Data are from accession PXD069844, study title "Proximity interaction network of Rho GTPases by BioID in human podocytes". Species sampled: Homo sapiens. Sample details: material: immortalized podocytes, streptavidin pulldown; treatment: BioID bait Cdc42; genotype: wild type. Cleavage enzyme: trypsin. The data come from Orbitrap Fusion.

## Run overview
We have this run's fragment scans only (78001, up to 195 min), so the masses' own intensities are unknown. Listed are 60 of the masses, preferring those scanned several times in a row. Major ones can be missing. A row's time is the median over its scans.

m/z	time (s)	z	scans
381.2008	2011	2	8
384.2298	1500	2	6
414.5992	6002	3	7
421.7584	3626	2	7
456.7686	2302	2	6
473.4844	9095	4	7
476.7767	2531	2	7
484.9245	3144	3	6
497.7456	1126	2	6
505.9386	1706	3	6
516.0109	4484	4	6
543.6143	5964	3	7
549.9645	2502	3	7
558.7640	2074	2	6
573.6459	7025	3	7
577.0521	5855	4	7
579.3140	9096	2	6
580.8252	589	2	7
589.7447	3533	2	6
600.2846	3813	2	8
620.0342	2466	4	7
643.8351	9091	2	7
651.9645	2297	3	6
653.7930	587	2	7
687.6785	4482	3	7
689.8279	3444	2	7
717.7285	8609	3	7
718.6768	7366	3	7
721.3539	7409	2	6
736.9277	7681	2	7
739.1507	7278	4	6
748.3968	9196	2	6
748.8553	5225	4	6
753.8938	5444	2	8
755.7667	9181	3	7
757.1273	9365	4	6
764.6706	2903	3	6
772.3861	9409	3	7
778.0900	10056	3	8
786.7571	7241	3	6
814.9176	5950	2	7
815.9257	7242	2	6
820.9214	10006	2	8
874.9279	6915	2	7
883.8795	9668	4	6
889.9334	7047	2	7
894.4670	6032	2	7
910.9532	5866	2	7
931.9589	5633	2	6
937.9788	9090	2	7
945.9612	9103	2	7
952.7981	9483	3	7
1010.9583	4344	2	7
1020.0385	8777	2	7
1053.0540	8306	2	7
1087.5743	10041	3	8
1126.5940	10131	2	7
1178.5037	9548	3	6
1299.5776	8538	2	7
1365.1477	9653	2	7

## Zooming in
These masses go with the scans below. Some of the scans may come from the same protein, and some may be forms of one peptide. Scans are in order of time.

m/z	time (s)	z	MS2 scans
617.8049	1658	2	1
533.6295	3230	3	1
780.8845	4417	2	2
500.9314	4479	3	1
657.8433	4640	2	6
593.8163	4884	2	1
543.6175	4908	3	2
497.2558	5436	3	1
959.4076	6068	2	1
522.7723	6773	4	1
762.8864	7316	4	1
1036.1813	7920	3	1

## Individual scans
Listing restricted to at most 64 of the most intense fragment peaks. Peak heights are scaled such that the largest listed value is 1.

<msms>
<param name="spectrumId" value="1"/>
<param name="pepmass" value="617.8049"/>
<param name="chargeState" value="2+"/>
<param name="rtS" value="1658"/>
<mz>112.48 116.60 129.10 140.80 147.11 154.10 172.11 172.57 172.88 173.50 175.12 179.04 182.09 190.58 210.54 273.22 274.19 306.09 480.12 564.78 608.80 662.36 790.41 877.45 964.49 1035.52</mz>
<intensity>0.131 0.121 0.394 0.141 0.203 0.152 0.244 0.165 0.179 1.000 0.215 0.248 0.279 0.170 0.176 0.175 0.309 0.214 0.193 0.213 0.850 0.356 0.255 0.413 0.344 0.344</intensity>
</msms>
Putative IDs: {"QAASSQSATEVR": 0.99}
Peak labels: 172.11 a2 | 175.12 y1 | 182.09 b2-H2O | 274.19 y2 | 608.80 precursor-H2O++ | 662.36 y6 | 790.41 y7 | 877.45 y8 | 964.49 y9 | 1035.52 y10

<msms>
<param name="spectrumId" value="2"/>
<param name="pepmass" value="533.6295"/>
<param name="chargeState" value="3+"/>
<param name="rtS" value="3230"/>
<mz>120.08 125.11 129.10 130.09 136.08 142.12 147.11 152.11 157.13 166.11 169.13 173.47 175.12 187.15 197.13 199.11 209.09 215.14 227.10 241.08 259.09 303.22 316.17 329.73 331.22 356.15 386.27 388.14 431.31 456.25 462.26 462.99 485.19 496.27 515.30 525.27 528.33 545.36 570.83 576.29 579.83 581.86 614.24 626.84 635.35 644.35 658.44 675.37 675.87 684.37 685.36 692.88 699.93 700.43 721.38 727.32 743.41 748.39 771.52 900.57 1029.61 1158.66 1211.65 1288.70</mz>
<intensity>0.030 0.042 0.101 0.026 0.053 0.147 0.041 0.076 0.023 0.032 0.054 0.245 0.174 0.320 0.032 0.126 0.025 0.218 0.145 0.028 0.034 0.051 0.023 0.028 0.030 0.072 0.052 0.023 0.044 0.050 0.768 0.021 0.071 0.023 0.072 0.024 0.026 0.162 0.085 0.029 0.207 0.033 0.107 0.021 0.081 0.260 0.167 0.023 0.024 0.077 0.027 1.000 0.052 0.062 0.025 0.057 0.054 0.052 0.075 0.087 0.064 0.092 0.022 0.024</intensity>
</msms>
Putative IDs: {"LTPEEEEILNKKR": 0.99}
Peak labels: 175.12 y1 | 187.15 a2 | 197.13 b2-H2O | 199.11 internal TP | 209.09 internal PE-H2O | 215.14 b2 | 227.10 internal PE | 241.08 internal EE-H2O | 259.09 internal EE | 303.22 y2 | 329.73 y5++ | 356.15 internal PEE | 386.27 y6++ | 388.14 internal EEE | 431.31 y3 | 462.26 y11+++ | 485.19 internal PEEE | 515.30 y8++ | 528.33 y4-NH3 | 545.36 y4 | 570.83 y9-H2O++ | 579.83 y9++ | 614.24 internal PEEEE | 635.35 y10-H2O++ | 644.35 y10++ | 658.44 y5 | 684.37 y11-NH3++ | 692.88 y11++ | 727.32 internal PEEEEI | 743.41 y12++ | 771.52 y6 | 900.57 y7 | 1029.61 y8 | 1158.66 y9

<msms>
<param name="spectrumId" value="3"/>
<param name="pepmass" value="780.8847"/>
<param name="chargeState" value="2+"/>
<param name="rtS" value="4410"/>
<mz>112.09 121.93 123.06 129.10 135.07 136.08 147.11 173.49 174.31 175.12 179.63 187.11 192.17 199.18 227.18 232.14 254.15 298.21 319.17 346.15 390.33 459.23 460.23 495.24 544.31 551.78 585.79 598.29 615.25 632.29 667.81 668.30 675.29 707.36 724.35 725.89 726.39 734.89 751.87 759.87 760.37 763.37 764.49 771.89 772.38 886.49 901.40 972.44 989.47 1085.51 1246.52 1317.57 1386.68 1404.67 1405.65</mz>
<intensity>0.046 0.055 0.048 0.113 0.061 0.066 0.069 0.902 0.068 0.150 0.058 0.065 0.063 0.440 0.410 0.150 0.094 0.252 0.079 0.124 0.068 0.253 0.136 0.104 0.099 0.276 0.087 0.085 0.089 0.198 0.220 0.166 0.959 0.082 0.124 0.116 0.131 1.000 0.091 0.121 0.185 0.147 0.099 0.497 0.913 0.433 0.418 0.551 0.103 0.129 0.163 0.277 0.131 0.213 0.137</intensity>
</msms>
Putative IDs: {"LLAC[+58.0055]IASRPGQC[+58.0055]GR": 0.99}
Peak labels: 112.09 R-NH3 immonium | 175.12 y1 | 199.18 a2 | 227.18 b2 | 232.14 y2 | 298.21 b3 | 346.15 internal LAC[+58.0055] | 459.23 b4 | 495.24 y9++ | 551.78 y10++ | 632.29 y11++ | 667.81 y12++ | 675.29 y6 | 724.35 y13++ | 771.89 precursor-H2O++ | 772.38 precursor-NH3++ | 886.49 b8 | 901.40 y8-NH3 | 972.44 y9-NH3 | 989.47 y9 | 1085.51 y10-NH3 | 1246.52 y11-NH3 | 1317.57 y12-NH3 | 1386.68 b13

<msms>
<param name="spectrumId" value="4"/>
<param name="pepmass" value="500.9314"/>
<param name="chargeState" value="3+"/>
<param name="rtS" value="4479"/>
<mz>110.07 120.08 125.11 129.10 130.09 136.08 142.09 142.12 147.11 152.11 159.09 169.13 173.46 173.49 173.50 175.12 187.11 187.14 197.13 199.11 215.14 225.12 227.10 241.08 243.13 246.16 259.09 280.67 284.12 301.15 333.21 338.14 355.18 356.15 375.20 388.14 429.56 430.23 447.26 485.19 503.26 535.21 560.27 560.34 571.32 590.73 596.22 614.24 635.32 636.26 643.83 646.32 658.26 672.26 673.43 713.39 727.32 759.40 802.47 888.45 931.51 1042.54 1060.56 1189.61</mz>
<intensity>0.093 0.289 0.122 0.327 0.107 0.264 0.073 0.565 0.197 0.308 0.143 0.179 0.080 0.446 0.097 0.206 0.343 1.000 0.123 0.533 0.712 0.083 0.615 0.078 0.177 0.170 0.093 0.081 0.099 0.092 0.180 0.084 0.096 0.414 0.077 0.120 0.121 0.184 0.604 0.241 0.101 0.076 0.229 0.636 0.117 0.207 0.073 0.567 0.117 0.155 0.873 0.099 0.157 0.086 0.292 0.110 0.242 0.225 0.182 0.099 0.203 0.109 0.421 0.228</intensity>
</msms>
Against scan 2, this peptide measures about 98.09 Da lighter. Shared peaks include scan 2's b2. Moved by the same mass, divided by the ion's charge: scan 2's y3 to 333.21 (y2 here), y4 to 447.26 (y3 here), y5 to 560.34 (y4 here), y5++ to 280.67 (y4++ here), y6 to 673.43 (y5 here).
Putative IDs: {"LTPEEEEILNK[+58.0055]K": 0.75, "something else": 0.25}
Peak labels: 129.10 y1-H2O | 130.09 y1-NH3 | 147.11 y1 | 187.14 a2 | 197.13 b2-H2O | 199.11 internal TP | 215.14 b2 | 225.12 internal EI-H2O | 227.10 internal PE | 241.08 internal EE-H2O | 243.13 internal EI | 259.09 internal EE | 280.67 y4++ | 301.15 internal NK[+58.0055] | 333.21 y2 | 338.14 internal PEE-H2O | 356.15 internal PEE | 388.14 internal EEE | 429.56 y10+++ | 430.23 y3-NH3 | 447.26 y3 | 485.19 internal PEEE | 560.34 y4 | 614.24 internal PEEEE | 635.32 y10-NH3++ | 643.83 y10++ | 673.43 y5 | 727.32 internal PEEEEI | 802.47 y6 | 931.51 y7 | 1042.54 y8-H2O | 1060.56 y8 | 1189.61 y9

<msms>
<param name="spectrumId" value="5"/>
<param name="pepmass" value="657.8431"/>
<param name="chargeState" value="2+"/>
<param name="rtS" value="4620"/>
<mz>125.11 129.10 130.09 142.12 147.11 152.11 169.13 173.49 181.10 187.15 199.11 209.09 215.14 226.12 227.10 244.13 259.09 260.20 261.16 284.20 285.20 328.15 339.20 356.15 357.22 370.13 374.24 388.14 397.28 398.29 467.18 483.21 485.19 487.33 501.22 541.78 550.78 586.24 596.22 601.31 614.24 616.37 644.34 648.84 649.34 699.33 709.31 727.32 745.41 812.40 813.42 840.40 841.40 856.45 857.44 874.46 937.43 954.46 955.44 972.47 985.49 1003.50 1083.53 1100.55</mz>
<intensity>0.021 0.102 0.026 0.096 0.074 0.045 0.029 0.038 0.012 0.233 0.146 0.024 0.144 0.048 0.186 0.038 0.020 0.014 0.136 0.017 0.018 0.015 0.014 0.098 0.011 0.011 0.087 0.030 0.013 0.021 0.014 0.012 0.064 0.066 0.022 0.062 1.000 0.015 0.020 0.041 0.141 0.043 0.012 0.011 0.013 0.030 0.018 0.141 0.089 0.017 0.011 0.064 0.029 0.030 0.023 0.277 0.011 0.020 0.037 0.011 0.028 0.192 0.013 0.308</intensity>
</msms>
Compared with scan 2, the neutral mass is about 284.20 Da lighter. The peaks in common include that scan's b2. Moved by the same mass: that scan's y3 to 147.11 (y1 here), y4 to 261.16 (y2 here), y5 to 374.24 (y3 here), y6 to 487.33 (y4 here), y7 to 616.37 (y5 here).
Putative IDs: {"LTPEEEEILNK": 0.99}
Peak labels: 129.10 y1-H2O | 130.09 y1-NH3 | 147.11 y1 | 181.10 internal TP-H2O | 187.15 a2 | 199.11 internal TP | 209.09 internal PE-H2O | 215.14 b2 | 227.10 internal PE | 244.13 y2-NH3 | 259.09 internal EE | 261.16 y2 | 284.20 a3 | 328.15 internal TPE | 356.15 internal PEE | 357.22 y3-NH3 | 370.13 internal EEE-H2O | 374.24 y3 | 388.14 internal EEE | 485.19 internal PEEE | 487.33 y4 | 501.22 internal EEEI | 541.78 y9-H2O++ | 550.78 y9++ | 601.31 y10++ | 614.24 internal PEEEE | 616.37 y5 | 648.84 precursor-H2O++ | 649.34 precursor-H2O++ iso1 | 699.33 b6 | 727.32 internal PEEEEI | 745.41 y6 | 856.45 y7-H2O | 857.44 y7-NH3 | 874.46 y7 | 985.49 y8-H2O | 1003.50 y8 | 1083.53 y9-NH3 | 1100.55 y9

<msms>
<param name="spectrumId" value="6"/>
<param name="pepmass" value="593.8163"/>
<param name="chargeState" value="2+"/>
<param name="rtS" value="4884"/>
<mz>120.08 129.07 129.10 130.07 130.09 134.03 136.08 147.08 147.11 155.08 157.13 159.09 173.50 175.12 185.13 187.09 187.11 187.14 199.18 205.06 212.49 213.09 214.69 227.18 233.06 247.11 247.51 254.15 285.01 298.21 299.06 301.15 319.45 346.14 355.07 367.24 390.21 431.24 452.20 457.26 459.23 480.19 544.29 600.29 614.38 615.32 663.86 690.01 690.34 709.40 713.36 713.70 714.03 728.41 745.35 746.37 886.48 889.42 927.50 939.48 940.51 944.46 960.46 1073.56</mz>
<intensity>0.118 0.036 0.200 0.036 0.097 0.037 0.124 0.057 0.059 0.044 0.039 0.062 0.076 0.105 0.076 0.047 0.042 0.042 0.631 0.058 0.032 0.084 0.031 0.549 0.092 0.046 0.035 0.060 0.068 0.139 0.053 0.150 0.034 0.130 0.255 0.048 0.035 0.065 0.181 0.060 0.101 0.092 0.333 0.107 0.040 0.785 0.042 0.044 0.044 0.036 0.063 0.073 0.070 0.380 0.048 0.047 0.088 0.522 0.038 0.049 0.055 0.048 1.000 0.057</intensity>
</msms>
Against scan 3, this peptide measures about 374.14 Da lighter. The peaks in common include scan 3's b2, b3, b4 and b8. Shifted by that mass: scan 3's y6 to 301.15 (y3 here), y9 to 615.32 (y6 here).
Putative IDs: {"LLAC[+58.0055]IASRPGQ": 0.99}
Peak labels: 129.07 y1-H2O | 147.08 y1 | 155.08 internal PG | 157.13 internal LA-CO | 185.13 internal LA | 199.18 a2 | 205.06 internal AC[+58.0055]-CO | 227.18 b2 | 233.06 internal AC[+58.0055] | 298.21 b3 | 301.15 y3 | 346.14 internal LAC[+58.0055] | 431.24 a4 | 457.26 y4 | 459.23 b4 | 544.29 y5 | 615.32 y6 | 728.41 y7 | 886.48 b8 | 889.42 y8 | 960.46 y9 | 1073.56 y10

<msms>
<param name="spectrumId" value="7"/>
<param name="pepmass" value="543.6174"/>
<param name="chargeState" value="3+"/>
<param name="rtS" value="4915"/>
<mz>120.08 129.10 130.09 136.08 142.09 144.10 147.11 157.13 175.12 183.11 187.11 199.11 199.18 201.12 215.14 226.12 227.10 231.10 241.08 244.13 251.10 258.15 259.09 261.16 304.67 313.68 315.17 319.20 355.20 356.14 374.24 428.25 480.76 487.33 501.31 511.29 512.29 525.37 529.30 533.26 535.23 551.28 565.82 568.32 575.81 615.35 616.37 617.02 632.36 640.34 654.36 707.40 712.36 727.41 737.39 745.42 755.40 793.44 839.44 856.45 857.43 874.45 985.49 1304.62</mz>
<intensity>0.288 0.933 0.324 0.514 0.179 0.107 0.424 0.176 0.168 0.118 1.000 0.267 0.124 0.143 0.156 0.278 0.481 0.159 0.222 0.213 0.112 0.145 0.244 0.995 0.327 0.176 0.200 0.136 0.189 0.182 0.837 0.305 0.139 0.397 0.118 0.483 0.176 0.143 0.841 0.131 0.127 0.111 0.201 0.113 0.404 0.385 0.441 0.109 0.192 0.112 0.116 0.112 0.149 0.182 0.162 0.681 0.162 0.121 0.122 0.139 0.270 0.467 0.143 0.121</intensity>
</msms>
Compared with scan 5, the neutral mass is about 314.16 Da heavier. The peaks in common include scan 5's y1, y2, y3, y4, y5, y6 and y7. Shifted by that mass: scan 5's b2 to 529.30 (b5 here).
Putative IDs: {"GAK[+58.0055]LTPEEEEILNK": 0.70, "something else": 0.30}
Peak labels: 129.10 y1-H2O | 130.09 y1-NH3 | 147.11 y1 | 199.11 internal TP | 215.14 internal LT | 227.10 internal PE | 231.10 internal EE-CO | 241.08 internal EE-H2O | 244.13 y2-NH3 | 258.15 internal AK[+58.0055] | 259.09 internal EE | 261.16 y2 | 304.67 b6-H2O++ | 313.68 b6++ | 315.17 b3 | 356.14 internal PEE | 374.24 y3 | 428.25 b4 | 487.33 y4 | 501.31 a5 | 511.29 b5-H2O | 529.30 b5 | 616.37 y5 | 727.41 y6-H2O | 737.39 b7-H2O | 745.42 y6 | 755.40 b7 | 856.45 y7-H2O | 857.43 y7-NH3 | 874.45 y7 | 985.49 y8-H2O

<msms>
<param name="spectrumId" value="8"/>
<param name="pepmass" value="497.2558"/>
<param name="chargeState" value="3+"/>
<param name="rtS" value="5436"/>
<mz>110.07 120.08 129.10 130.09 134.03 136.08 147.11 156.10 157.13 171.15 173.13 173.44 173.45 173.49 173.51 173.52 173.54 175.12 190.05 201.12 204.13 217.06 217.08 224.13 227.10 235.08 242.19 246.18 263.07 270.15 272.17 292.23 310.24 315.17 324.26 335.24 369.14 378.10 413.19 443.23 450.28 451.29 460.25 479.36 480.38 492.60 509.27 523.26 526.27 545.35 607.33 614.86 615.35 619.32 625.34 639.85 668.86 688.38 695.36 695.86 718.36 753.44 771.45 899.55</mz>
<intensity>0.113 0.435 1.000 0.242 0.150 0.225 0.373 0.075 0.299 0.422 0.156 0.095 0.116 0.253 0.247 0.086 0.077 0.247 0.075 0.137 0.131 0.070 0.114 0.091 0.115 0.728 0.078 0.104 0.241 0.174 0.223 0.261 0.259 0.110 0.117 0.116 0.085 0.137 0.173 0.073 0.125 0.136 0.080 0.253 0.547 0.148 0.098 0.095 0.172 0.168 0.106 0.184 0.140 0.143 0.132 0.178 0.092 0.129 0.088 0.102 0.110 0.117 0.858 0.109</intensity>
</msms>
Putative IDs: no reliable match

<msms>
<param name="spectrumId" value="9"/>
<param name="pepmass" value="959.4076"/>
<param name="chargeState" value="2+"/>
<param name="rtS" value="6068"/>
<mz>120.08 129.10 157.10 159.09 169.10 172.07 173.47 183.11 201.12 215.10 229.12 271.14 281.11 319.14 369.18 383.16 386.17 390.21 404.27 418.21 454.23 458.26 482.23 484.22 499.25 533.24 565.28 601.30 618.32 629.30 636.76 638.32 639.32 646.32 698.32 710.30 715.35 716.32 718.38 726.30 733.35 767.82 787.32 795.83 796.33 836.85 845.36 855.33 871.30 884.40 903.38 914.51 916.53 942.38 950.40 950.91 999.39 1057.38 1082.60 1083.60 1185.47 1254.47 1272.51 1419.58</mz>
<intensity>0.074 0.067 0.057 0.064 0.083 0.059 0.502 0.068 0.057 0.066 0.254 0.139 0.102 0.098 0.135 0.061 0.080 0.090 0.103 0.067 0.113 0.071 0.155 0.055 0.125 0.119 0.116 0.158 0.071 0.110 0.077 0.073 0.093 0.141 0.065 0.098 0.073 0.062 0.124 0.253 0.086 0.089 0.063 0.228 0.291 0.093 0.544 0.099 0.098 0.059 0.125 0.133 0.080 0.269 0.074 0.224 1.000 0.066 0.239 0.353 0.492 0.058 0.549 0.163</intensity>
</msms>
Putative IDs: {"LDVGNFSWGSEC[+58.0055]C[+58.0055]TRK": 0.99}
Peak labels: 120.08 F immonium | 129.10 y1-H2O | 157.10 internal VG | 159.09 W immonium | 172.07 internal GN | 201.12 a2 | 215.10 internal DV | 229.12 b2 | 271.14 internal VGN | 319.14 internal GNF | 386.17 internal DVGN | 404.27 y3 | 418.21 internal VGNF | 482.23 b5-NH3 | 499.25 b5 | 565.28 y4 | 629.30 b6-NH3 | 636.76 y10++ | 646.32 b6 | 710.30 y11++ | 715.35 b7-H2O | 716.32 b7-NH3 | 726.30 y5 | 733.35 b7 | 787.32 y13-NH3++ | 795.83 y13++ | 796.33 y13++ iso1 | 836.85 y14-NH3++ | 845.36 y14++ | 855.33 y6 | 942.38 y7 | 950.40 precursor-H2O++ | 950.91 precursor-NH3++ | 999.39 y8 | 1185.47 y9 | 1272.51 y10 | 1419.58 y11

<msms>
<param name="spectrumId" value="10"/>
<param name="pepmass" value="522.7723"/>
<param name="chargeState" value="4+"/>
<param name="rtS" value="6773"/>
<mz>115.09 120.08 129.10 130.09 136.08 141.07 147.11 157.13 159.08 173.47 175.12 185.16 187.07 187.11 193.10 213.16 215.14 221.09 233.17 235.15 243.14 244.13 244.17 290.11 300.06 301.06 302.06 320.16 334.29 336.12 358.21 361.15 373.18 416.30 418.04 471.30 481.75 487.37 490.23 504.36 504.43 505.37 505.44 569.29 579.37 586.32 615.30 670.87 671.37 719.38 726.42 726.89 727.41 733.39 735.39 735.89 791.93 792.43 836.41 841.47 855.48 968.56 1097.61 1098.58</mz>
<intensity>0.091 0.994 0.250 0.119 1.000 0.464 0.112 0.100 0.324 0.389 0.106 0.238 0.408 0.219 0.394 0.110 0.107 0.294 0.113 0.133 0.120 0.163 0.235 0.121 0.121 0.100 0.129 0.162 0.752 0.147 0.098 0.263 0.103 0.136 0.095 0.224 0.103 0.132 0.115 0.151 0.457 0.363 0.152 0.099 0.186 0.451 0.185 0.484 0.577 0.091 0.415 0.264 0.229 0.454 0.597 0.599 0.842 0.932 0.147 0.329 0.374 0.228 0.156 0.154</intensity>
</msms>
Putative IDs: {"ADGYVLEGK[+58.0055]ELEFYLRK": 0.75, "something else": 0.25}
Peak labels: 120.08 F immonium | 129.10 y1-H2O | 130.09 y1-NH3 | 136.08 Y immonium | 147.11 y1 | 159.08 a2 | 187.07 b2 | 320.16 internal GYV | 336.12 internal DGY | 416.30 y3 | 579.37 y4 | 670.87 y10++ | 671.37 y10++ iso1 | 735.39 y11++ | 735.89 y11++ iso1 | 791.93 y12++ | 792.43 y12++ iso1 | 841.47 y13++ | 855.48 y6 | 968.56 y7 | 1097.61 y8

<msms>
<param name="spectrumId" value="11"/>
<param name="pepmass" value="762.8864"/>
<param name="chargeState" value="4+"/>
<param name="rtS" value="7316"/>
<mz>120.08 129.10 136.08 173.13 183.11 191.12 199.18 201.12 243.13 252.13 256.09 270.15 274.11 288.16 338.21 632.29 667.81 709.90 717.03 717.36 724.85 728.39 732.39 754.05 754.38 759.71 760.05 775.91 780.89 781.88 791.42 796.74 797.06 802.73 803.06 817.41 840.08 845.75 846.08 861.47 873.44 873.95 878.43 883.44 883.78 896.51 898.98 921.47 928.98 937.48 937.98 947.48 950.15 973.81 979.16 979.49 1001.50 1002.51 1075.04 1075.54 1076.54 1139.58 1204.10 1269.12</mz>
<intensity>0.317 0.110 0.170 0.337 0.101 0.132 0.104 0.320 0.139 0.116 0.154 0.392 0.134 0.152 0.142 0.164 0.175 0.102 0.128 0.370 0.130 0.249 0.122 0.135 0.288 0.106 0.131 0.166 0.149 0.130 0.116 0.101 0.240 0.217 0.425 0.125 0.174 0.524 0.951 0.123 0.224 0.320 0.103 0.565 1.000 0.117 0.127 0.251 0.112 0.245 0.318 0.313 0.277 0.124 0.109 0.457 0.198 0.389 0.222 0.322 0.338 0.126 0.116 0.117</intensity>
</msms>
Putative IDs: {"ISSLLEEQFQQGKLLAC[+58.0055]IASRPGQC[+58.0055]GR": 0.99}
Peak labels: 120.08 F immonium | 173.13 a2 | 183.11 b2-H2O | 201.12 b2 | 270.15 b3-H2O | 288.16 b3 | 632.29 y11++ | 667.81 y12++ | 717.03 y19+++ | 759.71 y20+++ | 780.89 y14++ | 802.73 y21+++ | 803.06 y21+++ iso1 | 845.75 y22+++ | 846.08 y22+++ iso1 | 873.44 y16++ | 873.95 y16++ iso1 | 883.44 y23+++ | 883.78 y23+++ iso1 | 928.98 y17-NH3++ | 937.48 y17++ | 937.98 y17++ iso1 | 950.15 y25+++ | 979.16 y26+++ | 1001.50 y18++ | 1075.04 y19++ | 1075.54 y19++ iso1

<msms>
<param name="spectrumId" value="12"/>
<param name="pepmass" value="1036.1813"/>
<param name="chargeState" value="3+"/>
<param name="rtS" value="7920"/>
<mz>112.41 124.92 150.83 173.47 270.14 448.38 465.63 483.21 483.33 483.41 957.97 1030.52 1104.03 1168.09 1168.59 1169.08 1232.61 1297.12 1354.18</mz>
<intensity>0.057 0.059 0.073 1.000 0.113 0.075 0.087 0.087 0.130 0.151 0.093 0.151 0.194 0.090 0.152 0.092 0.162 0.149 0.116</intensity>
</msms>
Putative IDs: {"ISSLLEEQFQQGK[+58.0055]LLAC[+58.0055]IASRPGQC[+58.0055]GR": 0.30, "something else": 0.70}
Peak labels: 270.14 b3-H2O | 957.97 y17-NH3++ | 1030.52 y18++ | 1104.03 y19++ | 1168.09 y20++ | 1168.59 y20++ iso1 | 1232.61 y21++ | 1297.12 y22++

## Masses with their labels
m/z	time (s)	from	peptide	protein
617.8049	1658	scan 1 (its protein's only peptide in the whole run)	QAASSQSATEVR	TEX9 (rests on one peptide)
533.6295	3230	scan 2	LTPEEEEILNKKR	RPS8
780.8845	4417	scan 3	LLAC[+58.0055]IASRPGQC[+58.0055]GR	RPS8
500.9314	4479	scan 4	LTPEEEEILNK[+58.0055]K (uncertain)	RPS8, if the peptide is right
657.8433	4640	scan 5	LTPEEEEILNK	RPS8
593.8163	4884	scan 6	LLAC[+58.0055]IASRPGQ	RPS8
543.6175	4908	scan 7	GAK[+58.0055]LTPEEEEILNK (uncertain)	RPS8, if the peptide is right
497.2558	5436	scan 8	no label	-
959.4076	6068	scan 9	LDVGNFSWGSEC[+58.0055]C[+58.0055]TRK	RPS8
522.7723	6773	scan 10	ADGYVLEGK[+58.0055]ELEFYLRK (uncertain)	RPS8, if the peptide is right
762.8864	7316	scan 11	ISSLLEEQFQQGKLLAC[+58.0055]IASRPGQC[+58.0055]GR	RPS8
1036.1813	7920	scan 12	ISSLLEEQFQQGK[+58.0055]LLAC[+58.0055]IASRPGQC[+58.0055]GR (only a guess)	RPS8, if the peptide is right

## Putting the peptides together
- Scans 2, 3, 5, 6, 9 and 11: 6 peptides of Small ribosomal subunit protein eS8 (RPS8, P62241). These scans cover residues 60-75, 129-141 and 158-184 of its 208 residues. Scans 4, 7, 10 and 12 may belong here too.